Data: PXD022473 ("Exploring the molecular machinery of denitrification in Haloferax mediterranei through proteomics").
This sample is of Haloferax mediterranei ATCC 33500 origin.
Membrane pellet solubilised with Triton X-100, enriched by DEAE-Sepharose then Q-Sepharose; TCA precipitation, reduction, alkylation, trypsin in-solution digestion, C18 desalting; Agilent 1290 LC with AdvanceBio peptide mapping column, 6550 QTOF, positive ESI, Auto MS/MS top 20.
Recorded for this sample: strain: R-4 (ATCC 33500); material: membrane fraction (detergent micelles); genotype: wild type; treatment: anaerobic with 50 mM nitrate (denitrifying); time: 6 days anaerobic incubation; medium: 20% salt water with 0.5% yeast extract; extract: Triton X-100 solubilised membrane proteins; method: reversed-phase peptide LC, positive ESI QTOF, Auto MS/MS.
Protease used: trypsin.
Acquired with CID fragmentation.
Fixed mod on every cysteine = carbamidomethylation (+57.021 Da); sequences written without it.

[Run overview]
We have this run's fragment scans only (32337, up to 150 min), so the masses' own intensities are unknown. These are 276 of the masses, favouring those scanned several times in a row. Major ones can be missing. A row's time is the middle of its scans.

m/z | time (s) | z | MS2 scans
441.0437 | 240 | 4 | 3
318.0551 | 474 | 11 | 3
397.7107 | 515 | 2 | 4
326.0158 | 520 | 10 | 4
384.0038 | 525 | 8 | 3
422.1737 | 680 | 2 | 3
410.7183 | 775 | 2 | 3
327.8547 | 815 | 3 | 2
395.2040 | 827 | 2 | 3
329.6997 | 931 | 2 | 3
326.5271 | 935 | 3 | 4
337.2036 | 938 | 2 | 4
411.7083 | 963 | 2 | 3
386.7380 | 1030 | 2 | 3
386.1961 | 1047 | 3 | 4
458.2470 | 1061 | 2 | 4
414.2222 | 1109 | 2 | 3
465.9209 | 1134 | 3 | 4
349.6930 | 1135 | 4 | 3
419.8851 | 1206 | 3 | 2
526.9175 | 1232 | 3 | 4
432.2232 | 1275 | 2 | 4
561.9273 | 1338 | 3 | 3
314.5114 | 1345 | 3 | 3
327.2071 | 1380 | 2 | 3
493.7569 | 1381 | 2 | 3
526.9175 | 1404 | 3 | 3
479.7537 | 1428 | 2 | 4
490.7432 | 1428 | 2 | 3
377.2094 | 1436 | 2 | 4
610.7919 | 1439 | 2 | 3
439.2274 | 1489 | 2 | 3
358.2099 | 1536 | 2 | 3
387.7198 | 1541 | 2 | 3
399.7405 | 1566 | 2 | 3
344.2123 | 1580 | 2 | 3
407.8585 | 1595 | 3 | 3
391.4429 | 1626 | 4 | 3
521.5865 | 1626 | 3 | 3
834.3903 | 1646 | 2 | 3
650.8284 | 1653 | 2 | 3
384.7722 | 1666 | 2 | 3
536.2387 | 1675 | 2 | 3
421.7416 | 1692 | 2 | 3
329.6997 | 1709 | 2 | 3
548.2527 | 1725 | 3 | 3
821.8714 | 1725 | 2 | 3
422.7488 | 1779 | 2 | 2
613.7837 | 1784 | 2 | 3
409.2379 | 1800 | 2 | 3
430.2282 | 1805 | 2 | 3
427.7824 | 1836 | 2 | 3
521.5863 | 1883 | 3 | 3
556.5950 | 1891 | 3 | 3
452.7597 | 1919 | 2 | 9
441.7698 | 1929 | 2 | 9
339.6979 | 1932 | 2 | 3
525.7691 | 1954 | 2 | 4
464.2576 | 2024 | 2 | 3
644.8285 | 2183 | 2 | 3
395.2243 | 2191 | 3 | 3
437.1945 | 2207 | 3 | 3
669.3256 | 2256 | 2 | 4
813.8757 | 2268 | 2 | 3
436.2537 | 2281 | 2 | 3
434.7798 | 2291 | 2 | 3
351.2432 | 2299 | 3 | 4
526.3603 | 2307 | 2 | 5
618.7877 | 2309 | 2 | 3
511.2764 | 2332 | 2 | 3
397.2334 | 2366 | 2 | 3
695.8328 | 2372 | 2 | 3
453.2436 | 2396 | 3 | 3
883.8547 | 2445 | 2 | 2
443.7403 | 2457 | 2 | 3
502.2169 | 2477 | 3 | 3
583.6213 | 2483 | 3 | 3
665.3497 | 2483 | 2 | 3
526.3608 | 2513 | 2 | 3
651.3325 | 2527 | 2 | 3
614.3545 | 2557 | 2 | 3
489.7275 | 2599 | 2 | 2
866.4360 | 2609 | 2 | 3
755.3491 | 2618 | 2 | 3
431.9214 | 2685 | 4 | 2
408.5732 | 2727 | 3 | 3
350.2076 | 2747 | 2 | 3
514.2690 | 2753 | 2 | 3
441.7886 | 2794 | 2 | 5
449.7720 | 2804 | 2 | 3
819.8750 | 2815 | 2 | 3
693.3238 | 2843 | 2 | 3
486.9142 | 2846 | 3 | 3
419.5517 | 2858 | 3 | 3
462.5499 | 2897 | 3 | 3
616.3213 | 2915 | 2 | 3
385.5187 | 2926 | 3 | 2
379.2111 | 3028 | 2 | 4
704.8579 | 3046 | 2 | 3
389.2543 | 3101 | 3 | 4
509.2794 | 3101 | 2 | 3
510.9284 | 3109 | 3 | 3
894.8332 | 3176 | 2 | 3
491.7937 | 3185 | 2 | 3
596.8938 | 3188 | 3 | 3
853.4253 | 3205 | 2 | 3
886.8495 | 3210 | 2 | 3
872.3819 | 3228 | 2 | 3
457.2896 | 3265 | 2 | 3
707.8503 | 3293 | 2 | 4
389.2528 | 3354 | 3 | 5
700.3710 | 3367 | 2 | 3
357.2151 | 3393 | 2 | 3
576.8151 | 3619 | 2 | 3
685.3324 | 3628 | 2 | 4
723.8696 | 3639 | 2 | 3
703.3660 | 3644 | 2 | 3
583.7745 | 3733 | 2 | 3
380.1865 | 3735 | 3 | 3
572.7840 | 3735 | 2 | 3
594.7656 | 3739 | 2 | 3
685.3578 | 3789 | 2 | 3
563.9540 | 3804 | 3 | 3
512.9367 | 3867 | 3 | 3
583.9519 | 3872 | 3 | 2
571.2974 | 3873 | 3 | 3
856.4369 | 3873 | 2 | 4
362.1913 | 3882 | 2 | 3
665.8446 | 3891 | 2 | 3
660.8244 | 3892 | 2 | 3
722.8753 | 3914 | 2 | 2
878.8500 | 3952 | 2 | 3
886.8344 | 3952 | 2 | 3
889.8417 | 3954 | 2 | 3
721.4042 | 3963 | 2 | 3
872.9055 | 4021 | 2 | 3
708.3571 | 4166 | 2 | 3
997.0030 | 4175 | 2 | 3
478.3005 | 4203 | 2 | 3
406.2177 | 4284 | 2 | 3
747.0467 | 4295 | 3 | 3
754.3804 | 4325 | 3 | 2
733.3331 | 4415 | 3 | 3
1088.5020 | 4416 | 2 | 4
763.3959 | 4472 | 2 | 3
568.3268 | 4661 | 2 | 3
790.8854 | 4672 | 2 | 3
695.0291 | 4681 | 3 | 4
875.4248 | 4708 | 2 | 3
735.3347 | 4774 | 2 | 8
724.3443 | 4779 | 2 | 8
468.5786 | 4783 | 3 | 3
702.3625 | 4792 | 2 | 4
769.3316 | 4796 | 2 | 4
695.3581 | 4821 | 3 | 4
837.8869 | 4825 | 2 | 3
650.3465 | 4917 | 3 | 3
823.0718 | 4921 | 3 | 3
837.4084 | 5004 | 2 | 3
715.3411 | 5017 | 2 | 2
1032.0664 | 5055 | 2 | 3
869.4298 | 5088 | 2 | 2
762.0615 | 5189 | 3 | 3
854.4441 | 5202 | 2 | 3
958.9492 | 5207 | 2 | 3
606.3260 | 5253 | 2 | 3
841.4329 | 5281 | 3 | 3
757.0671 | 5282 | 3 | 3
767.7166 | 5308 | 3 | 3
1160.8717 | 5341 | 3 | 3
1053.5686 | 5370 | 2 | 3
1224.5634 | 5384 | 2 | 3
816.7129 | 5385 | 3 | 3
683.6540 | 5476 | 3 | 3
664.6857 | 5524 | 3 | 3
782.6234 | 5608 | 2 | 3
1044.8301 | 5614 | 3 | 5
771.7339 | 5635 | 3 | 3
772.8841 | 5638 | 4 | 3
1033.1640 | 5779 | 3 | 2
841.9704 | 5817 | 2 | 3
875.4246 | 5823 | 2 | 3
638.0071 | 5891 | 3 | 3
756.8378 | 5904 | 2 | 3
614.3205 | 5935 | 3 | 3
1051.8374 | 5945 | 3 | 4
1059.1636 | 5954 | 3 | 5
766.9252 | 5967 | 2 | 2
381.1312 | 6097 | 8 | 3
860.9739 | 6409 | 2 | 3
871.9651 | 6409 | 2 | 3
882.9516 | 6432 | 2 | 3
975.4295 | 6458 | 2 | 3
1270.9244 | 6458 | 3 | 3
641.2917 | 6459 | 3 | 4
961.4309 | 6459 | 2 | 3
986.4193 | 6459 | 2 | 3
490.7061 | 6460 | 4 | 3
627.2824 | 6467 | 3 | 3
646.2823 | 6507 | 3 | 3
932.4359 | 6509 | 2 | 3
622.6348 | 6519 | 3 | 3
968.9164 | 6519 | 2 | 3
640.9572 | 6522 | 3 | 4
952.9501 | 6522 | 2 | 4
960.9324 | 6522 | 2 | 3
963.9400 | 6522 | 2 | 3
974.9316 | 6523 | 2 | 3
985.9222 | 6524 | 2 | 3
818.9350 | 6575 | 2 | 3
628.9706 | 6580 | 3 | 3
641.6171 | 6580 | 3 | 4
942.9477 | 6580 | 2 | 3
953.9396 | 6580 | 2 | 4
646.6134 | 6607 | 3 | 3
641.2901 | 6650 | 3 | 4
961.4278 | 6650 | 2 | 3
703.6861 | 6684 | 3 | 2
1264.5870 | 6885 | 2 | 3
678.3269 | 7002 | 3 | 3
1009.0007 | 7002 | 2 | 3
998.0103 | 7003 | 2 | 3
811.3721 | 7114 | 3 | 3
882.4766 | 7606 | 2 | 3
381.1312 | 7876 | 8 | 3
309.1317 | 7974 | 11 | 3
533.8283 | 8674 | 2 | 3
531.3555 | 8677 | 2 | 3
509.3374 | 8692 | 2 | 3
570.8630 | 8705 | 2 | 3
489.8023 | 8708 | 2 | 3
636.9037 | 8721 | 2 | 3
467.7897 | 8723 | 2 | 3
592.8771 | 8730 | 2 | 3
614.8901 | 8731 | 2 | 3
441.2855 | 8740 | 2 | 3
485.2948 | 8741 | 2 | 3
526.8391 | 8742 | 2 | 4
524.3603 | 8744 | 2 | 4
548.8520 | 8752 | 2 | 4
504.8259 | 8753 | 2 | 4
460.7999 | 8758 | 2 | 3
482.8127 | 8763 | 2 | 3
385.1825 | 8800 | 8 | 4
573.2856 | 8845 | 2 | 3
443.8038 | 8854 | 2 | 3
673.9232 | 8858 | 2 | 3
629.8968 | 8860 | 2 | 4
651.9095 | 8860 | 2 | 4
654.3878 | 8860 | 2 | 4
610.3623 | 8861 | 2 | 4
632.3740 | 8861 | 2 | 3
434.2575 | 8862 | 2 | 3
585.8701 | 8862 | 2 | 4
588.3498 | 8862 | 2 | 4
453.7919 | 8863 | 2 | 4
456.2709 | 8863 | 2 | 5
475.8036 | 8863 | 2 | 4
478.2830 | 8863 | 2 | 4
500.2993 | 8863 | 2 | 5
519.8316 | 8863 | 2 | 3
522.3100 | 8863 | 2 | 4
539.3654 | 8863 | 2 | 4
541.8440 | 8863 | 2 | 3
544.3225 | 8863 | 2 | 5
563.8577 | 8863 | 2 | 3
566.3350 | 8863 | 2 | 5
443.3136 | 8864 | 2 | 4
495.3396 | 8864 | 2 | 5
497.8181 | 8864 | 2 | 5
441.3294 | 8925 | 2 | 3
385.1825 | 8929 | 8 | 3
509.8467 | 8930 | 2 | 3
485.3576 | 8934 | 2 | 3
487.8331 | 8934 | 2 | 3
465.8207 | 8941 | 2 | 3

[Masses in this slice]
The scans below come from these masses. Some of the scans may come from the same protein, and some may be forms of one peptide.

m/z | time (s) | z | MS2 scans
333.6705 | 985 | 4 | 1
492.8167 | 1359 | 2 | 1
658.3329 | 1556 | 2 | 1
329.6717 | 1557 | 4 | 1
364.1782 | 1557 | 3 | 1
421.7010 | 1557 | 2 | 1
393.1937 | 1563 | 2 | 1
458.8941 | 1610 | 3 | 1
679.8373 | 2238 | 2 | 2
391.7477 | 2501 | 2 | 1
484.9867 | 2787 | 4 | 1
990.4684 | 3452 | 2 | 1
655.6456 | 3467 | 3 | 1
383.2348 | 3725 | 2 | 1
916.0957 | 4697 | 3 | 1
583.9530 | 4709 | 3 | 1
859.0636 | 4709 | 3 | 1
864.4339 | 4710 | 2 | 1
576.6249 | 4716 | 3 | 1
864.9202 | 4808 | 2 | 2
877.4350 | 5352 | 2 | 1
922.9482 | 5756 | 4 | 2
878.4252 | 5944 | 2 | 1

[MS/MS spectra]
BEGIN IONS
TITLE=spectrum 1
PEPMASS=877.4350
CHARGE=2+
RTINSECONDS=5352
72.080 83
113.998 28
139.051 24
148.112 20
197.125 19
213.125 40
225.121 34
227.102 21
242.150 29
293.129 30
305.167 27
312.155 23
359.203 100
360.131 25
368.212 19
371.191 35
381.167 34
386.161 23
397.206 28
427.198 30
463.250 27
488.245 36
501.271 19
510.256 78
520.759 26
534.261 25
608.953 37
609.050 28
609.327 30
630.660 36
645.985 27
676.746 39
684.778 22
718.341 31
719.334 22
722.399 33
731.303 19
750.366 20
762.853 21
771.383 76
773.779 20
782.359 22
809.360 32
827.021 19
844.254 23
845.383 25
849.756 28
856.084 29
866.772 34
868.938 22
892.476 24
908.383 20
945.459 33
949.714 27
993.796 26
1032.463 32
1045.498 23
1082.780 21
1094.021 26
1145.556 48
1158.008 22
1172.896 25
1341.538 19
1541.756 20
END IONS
Matched peaks:
y3	359.203
y4	488.245
y6	718.341
y8	1032.463
y9	1145.556
y13	1541.756
y13++	771.383
b2	213.125
b5	510.256
b6	609.327
b7	722.399
parent-NH3++	868.938
int(PEAV)	397.206
imm V	72.080
Leading candidate: (+26)-VSPEAVLQWTEEPSR
Posterior probability: 0.85
Protein: Extracellular solute-binding protein (rbsB-2, I3R826)

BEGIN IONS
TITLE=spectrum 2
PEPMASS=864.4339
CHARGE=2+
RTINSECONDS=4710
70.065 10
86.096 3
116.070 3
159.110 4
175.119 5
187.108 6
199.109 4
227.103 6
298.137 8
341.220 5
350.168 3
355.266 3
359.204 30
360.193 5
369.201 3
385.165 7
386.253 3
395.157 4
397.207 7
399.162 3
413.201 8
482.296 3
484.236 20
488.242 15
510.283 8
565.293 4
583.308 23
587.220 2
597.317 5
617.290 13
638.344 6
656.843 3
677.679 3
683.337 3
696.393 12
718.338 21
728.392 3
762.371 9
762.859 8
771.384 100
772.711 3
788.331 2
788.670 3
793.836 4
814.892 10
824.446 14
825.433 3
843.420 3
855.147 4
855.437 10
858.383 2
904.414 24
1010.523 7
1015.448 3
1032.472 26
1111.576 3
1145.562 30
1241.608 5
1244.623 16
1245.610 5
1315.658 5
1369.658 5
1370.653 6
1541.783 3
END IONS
Compared with scan 1, the neutral mass is about 26.00 Da lighter. The peaks in common include scan 1's y3, y4, y6, y8, y9, y13 and y13++. Shifted by that mass: that scan's b7 to 696.393.
Matched peaks:
y1	175.119
y3	359.204
y4	488.242
y5	617.290
y6	718.338
y7	904.414
y8	1032.472
y9	1145.562
y10	1244.623
y11	1315.658
y13	1541.783
y13++	771.384
y14++	814.892
b2	187.108
b4	413.201
b5	484.236
b6	583.308
b7	696.393
b8	824.446
b9	1010.523
b10	1111.576
b12	1369.658
y8-NH3	1015.448
y13-H2O++	762.371
y13-NH3++	762.859
b6-H2O	565.293
a2	159.110
parent-H2O++	855.437
int(PE-CO)	199.109
int(PE)	227.103
int(PEA)	298.137
int(VLQ)	341.220
int(PEAV)	397.207
imm P	70.065
imm L/I	86.096
b12 isotope	1370.653
Leading candidate: VSPEAVLQWTEEPSR
Posterior probability: 0.99
Protein: Extracellular solute-binding protein (rbsB-2, I3R826)

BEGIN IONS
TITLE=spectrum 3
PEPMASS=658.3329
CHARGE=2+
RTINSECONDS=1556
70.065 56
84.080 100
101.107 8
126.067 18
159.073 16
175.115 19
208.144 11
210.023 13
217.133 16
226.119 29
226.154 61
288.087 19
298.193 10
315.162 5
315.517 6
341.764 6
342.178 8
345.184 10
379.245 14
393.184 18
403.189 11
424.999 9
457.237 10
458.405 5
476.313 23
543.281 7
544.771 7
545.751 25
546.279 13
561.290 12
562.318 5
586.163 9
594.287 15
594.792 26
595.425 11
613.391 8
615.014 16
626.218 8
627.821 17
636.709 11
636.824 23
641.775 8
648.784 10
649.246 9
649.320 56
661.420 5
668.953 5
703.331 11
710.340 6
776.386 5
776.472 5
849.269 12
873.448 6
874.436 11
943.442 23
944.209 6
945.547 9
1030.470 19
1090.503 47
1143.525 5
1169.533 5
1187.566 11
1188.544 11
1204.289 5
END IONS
Matched peaks:
y1	175.115
y7++	393.184
y9	943.442
y10	1090.503
y10++	545.751
y11	1187.566
y11++	594.287
b2	226.154
b7	703.331
b9	873.448
y6-H2O	710.340
y11-H2O	1169.533
b2-H2O	208.144
b4-NH3	457.237
a1	101.107
parent-H2O++	649.320
imm P	70.065
imm K-NH3	84.080
Leading candidate: KPFTGGDAVMHR
Posterior probability: 0.99
Protein: Extracellular solute-binding protein (rbsB-2, I3R826)

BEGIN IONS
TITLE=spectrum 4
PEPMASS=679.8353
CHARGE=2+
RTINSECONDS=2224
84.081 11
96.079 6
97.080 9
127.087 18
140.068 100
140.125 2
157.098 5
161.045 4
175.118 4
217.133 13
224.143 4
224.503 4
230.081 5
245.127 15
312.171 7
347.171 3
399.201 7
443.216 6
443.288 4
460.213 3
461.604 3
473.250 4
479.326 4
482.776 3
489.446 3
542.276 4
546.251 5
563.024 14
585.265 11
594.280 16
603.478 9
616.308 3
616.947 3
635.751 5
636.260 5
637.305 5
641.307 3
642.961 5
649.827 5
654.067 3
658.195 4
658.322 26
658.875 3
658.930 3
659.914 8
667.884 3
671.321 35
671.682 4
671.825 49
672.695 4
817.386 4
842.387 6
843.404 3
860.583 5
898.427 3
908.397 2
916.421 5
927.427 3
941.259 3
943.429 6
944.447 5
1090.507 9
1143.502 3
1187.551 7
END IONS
Compared with scan 3, the neutral mass is about 43.00 Da heavier. Shared peaks include scan 3's y1, y9, y10, y11 and y11++.
Matched peaks:
y1	175.118
y2	312.171
y3	443.216
y4	542.276
y8	842.387
y9	943.429
y10	1090.507
y11	1187.551
y11++	594.280
b8	817.386
y11-H2O++	585.265
b3-NH3	399.201
b9-H2O	898.427
parent-NH3++	671.321
parent-NH3++ isotope	671.825
Leading candidate: K(carb)PFTGGDAVMHR
Posterior probability: 0.70
Protein: Extracellular solute-binding protein (rbsB-2, I3R826), if the peptide is right

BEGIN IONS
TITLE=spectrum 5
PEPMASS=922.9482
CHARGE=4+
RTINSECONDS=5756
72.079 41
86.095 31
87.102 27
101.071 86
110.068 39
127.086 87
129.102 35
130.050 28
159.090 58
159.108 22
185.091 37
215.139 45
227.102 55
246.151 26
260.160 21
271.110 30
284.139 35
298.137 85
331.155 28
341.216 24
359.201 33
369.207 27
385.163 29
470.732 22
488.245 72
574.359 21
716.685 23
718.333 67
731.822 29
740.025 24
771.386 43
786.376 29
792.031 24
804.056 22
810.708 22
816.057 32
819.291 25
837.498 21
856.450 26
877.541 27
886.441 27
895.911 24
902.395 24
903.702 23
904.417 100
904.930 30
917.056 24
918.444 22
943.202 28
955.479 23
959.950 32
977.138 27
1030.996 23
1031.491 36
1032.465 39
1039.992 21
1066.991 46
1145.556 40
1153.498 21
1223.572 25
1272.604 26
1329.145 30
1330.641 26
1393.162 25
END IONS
Matched peaks:
y3	359.201
y4	488.245
y6	718.333
y7	904.417
y8	1032.465
y9	1145.556
y13++	771.386
b2	215.139
b13++	731.822
b17++	895.911
b19++	1030.996
b20+++	716.685
b22+++	792.031
b24++	1272.604
b25++	1329.145
b25+++	886.441
b26++	1393.162
parent-H2O++++	918.444
int(PEA)	298.137
int(VLQ)	341.216
imm V	72.079
imm L/I	86.095
imm Q	101.071
imm W	159.090
b19++ isotope	1031.491
Leading candidate: TLIHGEDDEHSLDGITGK(carb)VSPEAVLQWTEEPSR
Posterior probability: 0.40
Protein: Extracellular solute-binding protein (rbsB-2, I3R826), if the peptide is right

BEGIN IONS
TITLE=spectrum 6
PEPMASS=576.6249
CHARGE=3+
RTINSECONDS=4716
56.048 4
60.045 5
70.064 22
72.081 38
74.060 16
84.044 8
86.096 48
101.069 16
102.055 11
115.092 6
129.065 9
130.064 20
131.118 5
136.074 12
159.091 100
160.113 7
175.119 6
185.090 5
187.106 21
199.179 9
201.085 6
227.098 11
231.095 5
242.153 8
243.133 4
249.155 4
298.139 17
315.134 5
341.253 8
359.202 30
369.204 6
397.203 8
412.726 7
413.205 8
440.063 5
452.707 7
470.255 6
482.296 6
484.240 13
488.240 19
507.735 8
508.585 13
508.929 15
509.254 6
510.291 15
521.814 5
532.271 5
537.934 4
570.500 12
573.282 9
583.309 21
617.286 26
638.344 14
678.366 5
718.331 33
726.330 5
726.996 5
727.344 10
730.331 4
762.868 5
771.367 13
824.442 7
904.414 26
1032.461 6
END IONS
The same neutral mass as scan 2, at another charge and at about the same time. The peaks in common include scan 2's b8, y1, y3, y4, y5, y6, y7 and y8.
Matched peaks:
y1	175.119
y3	359.202
y4	488.240
y5	617.286
y6	718.331
y7	904.414
y7++	452.707
y8	1032.461
y9++	573.282
b2	187.106
b4	413.205
b5	484.240
b6	583.309
b8	824.442
y8-H2O++	507.735
y13-NH3++	762.868
int(SP)	185.090
int(EA)	201.085
int(TE)	231.095
int(PEA)	298.139
int(PEAV)	397.203
int(PEAVL)	510.291
int(PEAVLQ)	638.344
imm S	60.045
imm P	70.064
imm V	72.081
imm T	74.060
imm E-H2O	84.044
imm L/I	86.096
imm Q	101.069
imm E	102.055
imm W	159.091
Leading candidate: VSPEAVLQWTEEPSR
Posterior probability: 0.99
Protein: Extracellular solute-binding protein (rbsB-2, I3R826)

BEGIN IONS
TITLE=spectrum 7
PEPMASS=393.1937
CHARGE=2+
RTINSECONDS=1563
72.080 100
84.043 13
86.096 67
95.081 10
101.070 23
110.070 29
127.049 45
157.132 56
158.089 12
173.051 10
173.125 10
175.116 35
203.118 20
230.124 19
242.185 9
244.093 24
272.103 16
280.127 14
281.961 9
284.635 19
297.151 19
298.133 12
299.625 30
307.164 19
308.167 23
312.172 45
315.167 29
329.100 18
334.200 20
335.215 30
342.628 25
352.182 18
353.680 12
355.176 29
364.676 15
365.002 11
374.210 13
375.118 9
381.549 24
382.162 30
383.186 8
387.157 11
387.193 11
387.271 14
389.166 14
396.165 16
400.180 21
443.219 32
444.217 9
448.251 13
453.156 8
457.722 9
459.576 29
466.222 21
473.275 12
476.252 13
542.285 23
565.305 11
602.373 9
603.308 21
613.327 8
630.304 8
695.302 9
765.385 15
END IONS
Matched peaks:
y1	175.116
y2	312.172
y3	443.219
y4	542.285
y5	613.327
y5++	307.164
y6++	364.676
b3	244.093
imm V	72.080
imm H	110.070
Leading candidate: GDAVMHR
Posterior probability: 0.90
Protein: Extracellular solute-binding protein (rbsB-2, I3R826)

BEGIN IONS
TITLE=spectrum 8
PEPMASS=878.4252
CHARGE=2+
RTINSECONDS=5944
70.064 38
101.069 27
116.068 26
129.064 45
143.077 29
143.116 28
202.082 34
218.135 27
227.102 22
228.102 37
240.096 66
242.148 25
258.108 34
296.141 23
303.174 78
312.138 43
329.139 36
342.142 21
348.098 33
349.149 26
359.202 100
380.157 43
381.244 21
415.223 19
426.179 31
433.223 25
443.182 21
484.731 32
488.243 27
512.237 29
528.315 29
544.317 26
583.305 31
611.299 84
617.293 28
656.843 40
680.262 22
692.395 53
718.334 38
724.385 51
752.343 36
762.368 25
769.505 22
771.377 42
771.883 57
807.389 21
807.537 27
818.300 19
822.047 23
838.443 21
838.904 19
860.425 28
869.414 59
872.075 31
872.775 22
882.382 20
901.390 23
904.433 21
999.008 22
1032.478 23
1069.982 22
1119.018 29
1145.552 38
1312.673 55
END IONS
Compared with scan 2, this peptide measures about 27.98 Da heavier. Recurring here: that scan's y3, y4, y5, y6, y8, y9 and y13++. Moved by the same mass: scan 2's b6 to 611.299, b7 to 724.385.
Matched peaks:
y3	359.202
y4	488.243
y5	617.293
y6	718.334
y8	1032.478
y9	1145.552
y13++	771.377
b5	512.237
b6	611.299
b7	724.385
y13-H2O++	762.368
a6	583.305
parent-H2O++	869.414
imm P	70.064
imm Q	101.069
y13++ isotope	771.883
Leading candidate: (fo)-VSPEAVLQWTEEPSR
Posterior probability: 0.65
Alternatives: VS(fo)PEAVLQWTEEPSR, 0.20
Protein: Extracellular solute-binding protein (rbsB-2, I3R826)

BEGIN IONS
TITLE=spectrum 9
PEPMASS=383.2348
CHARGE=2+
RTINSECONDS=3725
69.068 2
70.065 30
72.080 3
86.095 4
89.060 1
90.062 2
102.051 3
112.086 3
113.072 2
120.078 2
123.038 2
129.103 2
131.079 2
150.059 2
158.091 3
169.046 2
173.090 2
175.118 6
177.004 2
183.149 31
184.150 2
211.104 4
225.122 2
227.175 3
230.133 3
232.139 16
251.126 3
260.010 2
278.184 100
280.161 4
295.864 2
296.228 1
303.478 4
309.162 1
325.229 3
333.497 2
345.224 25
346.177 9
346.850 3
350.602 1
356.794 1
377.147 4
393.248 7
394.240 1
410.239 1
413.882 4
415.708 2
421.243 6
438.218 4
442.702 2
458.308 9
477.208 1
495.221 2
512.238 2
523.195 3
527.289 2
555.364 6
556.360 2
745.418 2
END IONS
Matched peaks:
y1	175.118
y2	232.139
y3	345.224
y4	458.308
y5	555.364
y5++	278.184
b4	421.243
y1-NH3	158.091
a4	393.248
int(II)	227.175
imm P	70.065
imm V	72.080
imm L/I	86.095
imm R-NH3	112.086
Leading candidate: (pyro)-QVPIIGR
Posterior probability: 0.99
Protein: Extracellular solute-binding protein (rbsB-2, I3R826)

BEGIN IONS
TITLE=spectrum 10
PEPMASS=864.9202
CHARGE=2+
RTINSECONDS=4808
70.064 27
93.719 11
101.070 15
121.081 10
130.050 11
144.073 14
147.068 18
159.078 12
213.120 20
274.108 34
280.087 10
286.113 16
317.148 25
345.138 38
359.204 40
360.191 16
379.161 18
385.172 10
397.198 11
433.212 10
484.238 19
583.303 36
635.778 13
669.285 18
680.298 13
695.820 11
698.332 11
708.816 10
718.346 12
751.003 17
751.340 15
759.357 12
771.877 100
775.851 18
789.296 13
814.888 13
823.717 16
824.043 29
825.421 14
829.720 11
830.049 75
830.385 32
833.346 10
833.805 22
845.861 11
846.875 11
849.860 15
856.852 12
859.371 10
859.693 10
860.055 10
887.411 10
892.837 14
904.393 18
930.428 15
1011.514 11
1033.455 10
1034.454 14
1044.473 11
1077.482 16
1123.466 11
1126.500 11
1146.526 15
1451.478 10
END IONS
Against scan 2, this peptide measures about 0.97 Da heavier. Shared peaks include that scan's b5, b6, y3 and y6. Moved by the same mass, divided by the ion's charge: scan 2's b8 to 825.421, b9 to 1011.514, y8 to 1033.455, y9 to 1146.526, y13++ to 771.877.
Matched peaks:
y3	359.204
y6	718.346
y8	1033.455
y9	1146.526
y13++	771.877
b5	484.238
b6	583.303
b8	825.421
b9	1011.514
int(SPEA)	385.172
imm P	70.064
Leading candidate: VSPEAVLQ(deam)WTEEPSR
Posterior probability: 0.90
Protein: Extracellular solute-binding protein (rbsB-2, I3R826)

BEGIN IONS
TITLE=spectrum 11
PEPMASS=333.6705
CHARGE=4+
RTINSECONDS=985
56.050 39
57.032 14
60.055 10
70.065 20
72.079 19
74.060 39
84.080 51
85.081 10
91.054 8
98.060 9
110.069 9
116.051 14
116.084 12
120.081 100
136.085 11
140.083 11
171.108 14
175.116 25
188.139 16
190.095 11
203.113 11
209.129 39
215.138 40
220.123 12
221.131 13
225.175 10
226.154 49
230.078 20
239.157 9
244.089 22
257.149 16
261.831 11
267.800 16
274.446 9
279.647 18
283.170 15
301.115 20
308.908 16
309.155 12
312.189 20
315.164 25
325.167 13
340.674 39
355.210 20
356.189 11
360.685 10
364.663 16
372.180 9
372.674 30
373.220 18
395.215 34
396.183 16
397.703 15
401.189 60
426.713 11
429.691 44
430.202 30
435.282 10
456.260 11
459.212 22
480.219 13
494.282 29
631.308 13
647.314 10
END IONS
Compared with scan 3, the neutral mass is about 16.00 Da heavier. Shared peaks include scan 3's b2 and y1. Shifted by that mass, divided by the ion's charge: that scan's y7++ to 401.189.
Matched peaks:
y1	175.116
y3	459.212
y4++	279.647
y5++	315.164
y6++	372.674
y7++	401.189
y8++	429.691
y9++	480.219
b2	226.154
b3	373.220
y3-CH4SO	395.215
y4-CH4SO	494.282
y6-CH4SO++	340.674
b2-NH3	209.129
b3-H2O	355.210
b4-H2O	456.260
b5-H2O++	257.149
int(GGD)	230.078
int(GDA)	244.089
int(GGDA)	301.115
imm P	70.065
imm V	72.079
imm T	74.060
imm K-NH3	84.080
imm H	110.069
imm F	120.081
Leading candidate: KPFTGGDAVM(ox)HR
Posterior probability: 0.98
Protein: Extracellular solute-binding protein (rbsB-2, I3R826)

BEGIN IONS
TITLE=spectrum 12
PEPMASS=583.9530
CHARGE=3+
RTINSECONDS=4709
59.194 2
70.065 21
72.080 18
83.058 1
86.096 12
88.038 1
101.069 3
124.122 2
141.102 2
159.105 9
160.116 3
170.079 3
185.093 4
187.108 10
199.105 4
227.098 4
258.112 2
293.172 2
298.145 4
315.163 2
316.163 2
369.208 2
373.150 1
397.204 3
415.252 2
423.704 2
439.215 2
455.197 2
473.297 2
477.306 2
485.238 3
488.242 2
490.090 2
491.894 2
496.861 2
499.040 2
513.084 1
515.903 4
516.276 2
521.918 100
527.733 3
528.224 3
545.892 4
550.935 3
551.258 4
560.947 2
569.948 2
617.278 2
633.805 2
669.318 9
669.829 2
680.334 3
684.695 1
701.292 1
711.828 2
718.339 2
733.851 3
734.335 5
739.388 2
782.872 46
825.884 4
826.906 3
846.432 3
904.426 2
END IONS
Matched peaks: no assignments
Leading candidate: none found

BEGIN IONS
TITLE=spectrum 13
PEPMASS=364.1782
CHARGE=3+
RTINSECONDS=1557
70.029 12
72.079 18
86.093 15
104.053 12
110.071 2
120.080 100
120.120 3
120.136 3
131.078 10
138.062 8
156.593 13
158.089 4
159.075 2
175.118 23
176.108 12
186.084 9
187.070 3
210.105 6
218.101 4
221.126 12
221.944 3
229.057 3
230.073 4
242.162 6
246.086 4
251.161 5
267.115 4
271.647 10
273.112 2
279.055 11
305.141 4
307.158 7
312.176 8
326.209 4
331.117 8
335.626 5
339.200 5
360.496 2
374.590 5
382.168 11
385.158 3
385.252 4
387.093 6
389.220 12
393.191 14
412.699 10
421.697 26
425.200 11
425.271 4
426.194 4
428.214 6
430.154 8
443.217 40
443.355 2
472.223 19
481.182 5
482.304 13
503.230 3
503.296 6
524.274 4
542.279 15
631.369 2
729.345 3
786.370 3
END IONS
Against scan 7, the neutral mass is about 305.14 Da heavier. The peaks in common include that scan's y1, y2, y3 and y4.
Matched peaks:
y1	175.118
y2	312.176
y2++	156.593
y3	443.217
y4	542.279
y4++	271.647
y7++	393.191
y8++	421.697
y9++	472.223
y3-NH3	426.194
y4-H2O	524.274
y8-H2O++	412.699
a2	221.126
int(TG)	159.075
int(DA)	187.070
imm V	72.079
imm M	104.053
imm H	110.071
imm F	120.080
Leading candidate: FTGGDAVMHR
Posterior probability: 0.90
Protein: Extracellular solute-binding protein (rbsB-2, I3R826)

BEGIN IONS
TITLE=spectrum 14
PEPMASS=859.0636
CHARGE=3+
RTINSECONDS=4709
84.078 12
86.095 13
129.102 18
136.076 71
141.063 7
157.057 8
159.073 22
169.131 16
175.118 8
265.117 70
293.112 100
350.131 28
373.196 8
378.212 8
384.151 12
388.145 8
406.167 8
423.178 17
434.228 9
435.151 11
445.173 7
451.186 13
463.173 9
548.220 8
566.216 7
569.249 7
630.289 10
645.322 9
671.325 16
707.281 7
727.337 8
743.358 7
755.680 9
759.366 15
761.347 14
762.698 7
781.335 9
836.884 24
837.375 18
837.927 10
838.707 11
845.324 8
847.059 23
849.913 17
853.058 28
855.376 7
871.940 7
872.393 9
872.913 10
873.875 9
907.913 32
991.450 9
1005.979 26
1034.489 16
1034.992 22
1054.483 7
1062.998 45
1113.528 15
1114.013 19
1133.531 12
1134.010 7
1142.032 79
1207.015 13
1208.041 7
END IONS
Matched peaks:
y4	434.228
y6	645.322
y7	759.366
y9	991.450
y11++	630.289
y15++	836.884
y16++	872.393
y17++	907.913
y19++	1005.979
y20++	1034.489
y21++	1062.998
y22++	1113.528
y23++	1142.032
b2	293.112
b3	350.131
b4	451.186
b8	761.347
b15++	727.337
y1-H2O	129.102
y21-NH3++	1054.483
y23-NH3++	1133.531
a2	265.117
parent-H2O+++	853.058
imm L/I	86.095
imm Y	136.076
y20++ isotope	1034.992
Leading candidate: YEGTGGPVAALGGWHMTMNPNATDK
Posterior probability: 0.99
Protein: Extracellular solute-binding protein (rbsB-2, I3R826)

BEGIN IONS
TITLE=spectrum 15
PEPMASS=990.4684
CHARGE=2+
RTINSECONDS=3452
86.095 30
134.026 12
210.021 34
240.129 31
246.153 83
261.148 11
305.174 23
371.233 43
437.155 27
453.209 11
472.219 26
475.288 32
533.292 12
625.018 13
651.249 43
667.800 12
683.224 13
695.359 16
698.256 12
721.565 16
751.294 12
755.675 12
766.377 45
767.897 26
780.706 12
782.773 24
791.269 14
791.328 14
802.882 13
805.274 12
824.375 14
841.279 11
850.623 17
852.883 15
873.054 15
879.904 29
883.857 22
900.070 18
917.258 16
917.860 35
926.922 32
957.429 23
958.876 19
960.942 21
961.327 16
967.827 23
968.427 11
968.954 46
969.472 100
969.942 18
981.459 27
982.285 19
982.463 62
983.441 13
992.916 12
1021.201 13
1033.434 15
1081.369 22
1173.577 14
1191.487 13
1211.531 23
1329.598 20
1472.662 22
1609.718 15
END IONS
Matched peaks: no assignments
Leading candidate: not identified

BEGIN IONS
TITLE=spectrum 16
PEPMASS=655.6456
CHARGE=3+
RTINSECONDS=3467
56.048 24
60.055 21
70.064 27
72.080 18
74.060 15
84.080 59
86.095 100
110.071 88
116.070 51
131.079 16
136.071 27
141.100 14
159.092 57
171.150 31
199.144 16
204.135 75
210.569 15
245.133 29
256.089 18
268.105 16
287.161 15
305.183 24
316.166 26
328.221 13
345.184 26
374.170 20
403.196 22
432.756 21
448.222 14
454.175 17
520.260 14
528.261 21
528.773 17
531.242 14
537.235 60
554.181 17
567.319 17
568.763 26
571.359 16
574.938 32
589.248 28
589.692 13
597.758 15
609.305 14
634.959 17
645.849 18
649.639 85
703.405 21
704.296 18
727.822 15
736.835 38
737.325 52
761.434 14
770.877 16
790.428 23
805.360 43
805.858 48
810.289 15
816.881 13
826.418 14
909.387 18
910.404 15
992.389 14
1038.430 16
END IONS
Matched peaks:
y1++	74.060
y2	204.135
y3	305.183
y7	703.405
y8	790.428
y10++	528.773
y14++	736.835
y15++	805.360
y16+++	574.938
b8	909.387
b9	1038.430
y10-NH3++	520.260
y14-H2O++	727.822
a3	328.221
parent-H2O+++	649.639
imm K-NH3	84.080
imm L/I	86.095
imm H	110.071
y15++ isotope	805.858
Leading candidate: (fo)-TLIHGEDDEHSLDGITGK
Posterior probability: 0.40
Alternatives: T(fo)LIHGEDDEHSLDGITGK, 0.40
Protein: Extracellular solute-binding protein (rbsB-2, I3R826), if the peptide is right

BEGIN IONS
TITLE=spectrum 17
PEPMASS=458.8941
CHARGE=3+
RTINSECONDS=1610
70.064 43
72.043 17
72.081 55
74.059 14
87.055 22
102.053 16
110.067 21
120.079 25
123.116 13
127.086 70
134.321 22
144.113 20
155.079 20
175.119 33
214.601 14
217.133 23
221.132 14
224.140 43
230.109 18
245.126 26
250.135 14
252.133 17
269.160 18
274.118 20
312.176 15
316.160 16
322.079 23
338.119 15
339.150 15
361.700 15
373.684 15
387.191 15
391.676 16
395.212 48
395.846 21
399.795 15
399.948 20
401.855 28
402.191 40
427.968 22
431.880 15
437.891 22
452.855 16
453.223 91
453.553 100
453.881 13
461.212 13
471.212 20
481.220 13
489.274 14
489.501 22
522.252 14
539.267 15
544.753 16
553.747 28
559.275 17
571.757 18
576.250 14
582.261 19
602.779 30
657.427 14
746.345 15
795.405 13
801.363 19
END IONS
Matched peaks:
y1	175.119
y2	312.176
y3++	230.109
y7	801.363
y10++	553.747
y11+++	401.855
b2	269.160
b6++	316.160
b7	746.345
y3-CH4SO	395.212
y9-H2O++	471.212
y10-H2O++	544.753
b2-NH3	252.133
b4-H2O++	250.135
a1	144.113
imm P	70.064
imm V	72.081
imm T	74.059
imm F	120.079
y11+++ isotope	402.191
Leading candidate: K(carb)PFTGGDAVM(ox)HR
Posterior probability: 0.90
Protein: Extracellular solute-binding protein (rbsB-2, I3R826)

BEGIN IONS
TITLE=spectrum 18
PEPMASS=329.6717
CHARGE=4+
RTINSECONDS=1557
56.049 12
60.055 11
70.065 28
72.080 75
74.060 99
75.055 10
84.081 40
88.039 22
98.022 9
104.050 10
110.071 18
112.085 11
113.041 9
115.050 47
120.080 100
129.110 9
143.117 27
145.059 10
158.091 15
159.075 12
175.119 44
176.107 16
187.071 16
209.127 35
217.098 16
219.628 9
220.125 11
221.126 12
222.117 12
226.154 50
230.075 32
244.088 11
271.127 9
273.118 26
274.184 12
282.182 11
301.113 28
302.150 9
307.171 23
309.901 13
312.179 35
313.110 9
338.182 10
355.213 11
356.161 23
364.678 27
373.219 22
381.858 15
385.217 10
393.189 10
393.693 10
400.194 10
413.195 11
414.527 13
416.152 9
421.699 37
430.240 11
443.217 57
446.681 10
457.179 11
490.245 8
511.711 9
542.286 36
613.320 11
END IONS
The same neutral mass as scan 3, in a different charge state and at about the same time. The peaks in common include that scan's b2, y1 and y7++.
Matched peaks:
y1	175.119
y2	312.179
y3	443.217
y3++	222.117
y4	542.286
y5	613.320
y5++	307.171
y6++	364.678
y7++	393.189
y8++	421.699
b2	226.154
b3	373.219
y1-NH3	158.091
y6-NH3++	356.161
b2-NH3	209.127
b3-H2O	355.213
int(GG)	115.050
int(TG)	159.075
int(DA)	187.071
int(GGD)	230.075
int(GGDA)	301.113
int(AVM)	302.150
imm P	70.065
imm V	72.080
imm T	74.060
imm K-NH3	84.081
imm D	88.039
imm M	104.050
imm H	110.071
imm F	120.080
y7++ isotope	393.693
Leading candidate: KPFTGGDAVMHR
Posterior probability: 0.98
Protein: Extracellular solute-binding protein (rbsB-2, I3R826)

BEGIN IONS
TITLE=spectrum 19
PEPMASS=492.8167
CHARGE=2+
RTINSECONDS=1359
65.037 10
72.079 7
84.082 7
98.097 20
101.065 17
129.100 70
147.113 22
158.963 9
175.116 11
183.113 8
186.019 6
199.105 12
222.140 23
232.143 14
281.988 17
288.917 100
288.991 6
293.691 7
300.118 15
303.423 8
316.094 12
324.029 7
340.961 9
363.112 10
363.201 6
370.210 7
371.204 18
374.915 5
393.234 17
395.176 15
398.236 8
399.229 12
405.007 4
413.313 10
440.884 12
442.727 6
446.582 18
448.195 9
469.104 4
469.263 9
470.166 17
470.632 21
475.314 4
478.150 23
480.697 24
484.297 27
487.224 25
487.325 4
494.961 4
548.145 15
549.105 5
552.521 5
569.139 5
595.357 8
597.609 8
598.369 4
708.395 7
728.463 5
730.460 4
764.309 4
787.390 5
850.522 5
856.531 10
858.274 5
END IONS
Matched peaks:
y1	147.113
y4	487.325
y7	728.463
y8	856.531
b4	399.229
b7-NH3	708.395
parent-NH3++	484.297
imm V	72.079
imm K-NH3	84.082
Leading candidate: KQAAVQVLK
Posterior probability: 0.90
Protein: Extracellular solute-binding protein (rbsB-2, I3R826)

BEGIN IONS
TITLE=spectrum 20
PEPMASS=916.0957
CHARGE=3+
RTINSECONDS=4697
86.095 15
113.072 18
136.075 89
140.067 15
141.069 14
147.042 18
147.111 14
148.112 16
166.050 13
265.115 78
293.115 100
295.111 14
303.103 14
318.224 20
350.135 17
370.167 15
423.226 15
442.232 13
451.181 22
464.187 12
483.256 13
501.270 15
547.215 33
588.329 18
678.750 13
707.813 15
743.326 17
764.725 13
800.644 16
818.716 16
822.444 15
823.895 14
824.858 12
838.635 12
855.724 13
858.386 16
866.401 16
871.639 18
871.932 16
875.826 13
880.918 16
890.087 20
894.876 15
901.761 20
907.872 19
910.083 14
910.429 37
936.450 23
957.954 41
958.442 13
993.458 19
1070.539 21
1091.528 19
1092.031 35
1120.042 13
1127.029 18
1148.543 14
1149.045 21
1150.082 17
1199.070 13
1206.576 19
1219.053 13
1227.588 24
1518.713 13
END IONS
Matched peaks: no assignments
Leading candidate: no confident match

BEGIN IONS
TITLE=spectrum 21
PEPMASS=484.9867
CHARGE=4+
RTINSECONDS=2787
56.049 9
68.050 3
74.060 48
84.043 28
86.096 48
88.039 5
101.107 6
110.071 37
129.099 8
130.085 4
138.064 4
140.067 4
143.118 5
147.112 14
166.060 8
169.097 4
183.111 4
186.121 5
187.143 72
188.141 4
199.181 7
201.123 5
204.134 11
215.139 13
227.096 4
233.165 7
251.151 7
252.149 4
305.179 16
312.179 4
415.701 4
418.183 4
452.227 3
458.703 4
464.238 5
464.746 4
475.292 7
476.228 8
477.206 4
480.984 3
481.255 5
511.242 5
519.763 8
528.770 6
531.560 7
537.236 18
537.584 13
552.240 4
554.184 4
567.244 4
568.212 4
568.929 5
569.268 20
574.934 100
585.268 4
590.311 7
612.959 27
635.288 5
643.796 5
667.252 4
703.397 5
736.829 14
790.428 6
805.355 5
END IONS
Matched peaks:
y1	147.112
y1++	74.060
y2	204.134
y3	305.179
y5	475.292
y6	590.311
y7	703.397
y8	790.428
y10++	528.770
y12++	643.796
y14++	736.829
y15++	805.355
y15+++	537.236
y16+++	574.934
b2	215.139
y1-NH3	130.085
y2-H2O	186.121
y4-NH3++	201.123
y10-H2O++	519.763
y12-NH3++	635.288
a2	187.143
int(IH)	251.151
imm E-H2O	84.043
imm L/I	86.096
imm D	88.039
imm K	101.107
imm H	110.071
Leading candidate: TLIHGEDDEHSLDGITGK
Posterior probability: 0.99
Protein: Extracellular solute-binding protein (rbsB-2, I3R826)

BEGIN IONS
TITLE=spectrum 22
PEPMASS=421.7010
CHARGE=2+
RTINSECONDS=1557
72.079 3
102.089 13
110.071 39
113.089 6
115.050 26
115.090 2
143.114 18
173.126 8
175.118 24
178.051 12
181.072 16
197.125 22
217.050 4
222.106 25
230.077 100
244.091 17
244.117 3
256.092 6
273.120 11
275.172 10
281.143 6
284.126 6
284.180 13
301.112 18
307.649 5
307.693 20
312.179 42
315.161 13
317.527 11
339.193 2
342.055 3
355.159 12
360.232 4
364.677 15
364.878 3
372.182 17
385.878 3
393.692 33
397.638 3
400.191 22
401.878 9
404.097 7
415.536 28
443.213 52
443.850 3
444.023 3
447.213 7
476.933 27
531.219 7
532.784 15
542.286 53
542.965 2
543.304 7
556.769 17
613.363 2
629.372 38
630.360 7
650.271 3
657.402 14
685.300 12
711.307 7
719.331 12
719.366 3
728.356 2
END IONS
Relative to scan 7, this peptide measures about 57.01 Da heavier. Shared peaks include scan 7's y1, y2, y3, y4 and y6++. Moved by the same mass: that scan's b3 to 301.112 (b4 here).
Matched peaks:
y1	175.118
y2	312.179
y3	443.213
y4	542.286
y6	728.356
y6++	364.677
b2	115.050
b3	230.077
b4	301.112
b6	531.219
y6-NH3	711.307
b7-H2O	650.271
a4	273.120
int(GDA)	244.091
imm V	72.079
imm H	110.071
Leading candidate: GGDAVMHR
Posterior probability: 0.98
Protein: Extracellular solute-binding protein (rbsB-2, I3R826)

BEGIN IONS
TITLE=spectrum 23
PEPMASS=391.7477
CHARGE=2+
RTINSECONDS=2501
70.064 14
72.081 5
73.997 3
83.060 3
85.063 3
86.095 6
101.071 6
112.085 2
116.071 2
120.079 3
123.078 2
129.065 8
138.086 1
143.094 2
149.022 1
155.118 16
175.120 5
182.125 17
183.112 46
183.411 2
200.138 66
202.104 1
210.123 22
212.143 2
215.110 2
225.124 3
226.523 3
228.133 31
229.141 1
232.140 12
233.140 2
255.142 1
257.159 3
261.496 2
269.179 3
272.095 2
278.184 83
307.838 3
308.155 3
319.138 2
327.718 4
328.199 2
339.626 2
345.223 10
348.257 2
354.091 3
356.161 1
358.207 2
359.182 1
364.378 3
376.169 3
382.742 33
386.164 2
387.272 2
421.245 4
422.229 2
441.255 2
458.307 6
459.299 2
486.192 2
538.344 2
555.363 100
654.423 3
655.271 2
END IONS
Compared with scan 9, this peptide measures about 17.03 Da heavier. The peaks in common include scan 9's y1, y2, y3, y4, y5 and y5++.
Matched peaks:
y1	175.120
y2	232.140
y3	345.223
y4	458.307
y5	555.363
y5++	278.184
y6	654.423
y6++	327.718
b2	228.133
y2-NH3	215.110
y3-NH3	328.199
b2-H2O	210.123
b3-NH3	308.155
b4-NH3	421.245
a1	101.071
a2	200.138
parent-H2O++	382.742
imm P	70.064
imm V	72.081
imm L/I	86.095
imm R-NH3	112.085
Leading candidate: QVPIIGR
Posterior probability: 0.99
Protein: Extracellular solute-binding protein (rbsB-2, I3R826)

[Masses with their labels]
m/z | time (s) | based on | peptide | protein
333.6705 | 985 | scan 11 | KPFTGGDAVM(ox)HR | rbsB-2
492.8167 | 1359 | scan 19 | KQAAVQVLK | rbsB-2
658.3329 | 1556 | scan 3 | KPFTGGDAVMHR | rbsB-2
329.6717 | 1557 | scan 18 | KPFTGGDAVMHR | rbsB-2
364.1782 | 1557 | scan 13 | FTGGDAVMHR | rbsB-2
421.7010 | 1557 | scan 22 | GGDAVMHR | rbsB-2
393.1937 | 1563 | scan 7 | GDAVMHR | rbsB-2
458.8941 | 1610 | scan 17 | K(carb)PFTGGDAVM(ox)HR | rbsB-2
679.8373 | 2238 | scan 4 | K(carb)PFTGGDAVMHR (uncertain) | rbsB-2, if the peptide is right
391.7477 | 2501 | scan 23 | QVPIIGR | rbsB-2
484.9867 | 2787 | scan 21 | TLIHGEDDEHSLDGITGK | rbsB-2
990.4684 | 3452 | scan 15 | no label | -
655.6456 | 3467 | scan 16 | (fo)-TLIHGEDDEHSLDGITGK (only a guess) | rbsB-2, if the peptide is right
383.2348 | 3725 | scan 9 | (pyro)-QVPIIGR | rbsB-2
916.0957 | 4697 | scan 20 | no label | -
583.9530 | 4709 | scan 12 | no label | -
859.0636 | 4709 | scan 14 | YEGTGGPVAALGGWHMTMNPNATDK | rbsB-2
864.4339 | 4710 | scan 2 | VSPEAVLQWTEEPSR | rbsB-2
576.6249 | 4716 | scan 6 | VSPEAVLQWTEEPSR | rbsB-2
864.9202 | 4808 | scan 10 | VSPEAVLQ(deam)WTEEPSR | rbsB-2
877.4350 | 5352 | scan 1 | (+26)-VSPEAVLQWTEEPSR | rbsB-2
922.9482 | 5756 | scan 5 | TLIHGEDDEHSLDGITGK(carb)VSPEAVLQWTEEPSR (only a guess) | rbsB-2, if the peptide is right
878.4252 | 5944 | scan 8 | (fo)-VSPEAVLQWTEEPSR (site uncertain) | rbsB-2

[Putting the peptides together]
- Scans 1, 2, 3, 6, 7, 8, 9, 10, 11, 13, 14, 17, 18, 19, 21, 22 and 23: 9 peptides of Extracellular solute-binding protein (rbsB-2, I3R826). These scans cover residues 293-337, 379-403, 405-413 and 445-451 of its 511 residues. Scans 4, 5 and 16 may belong here too.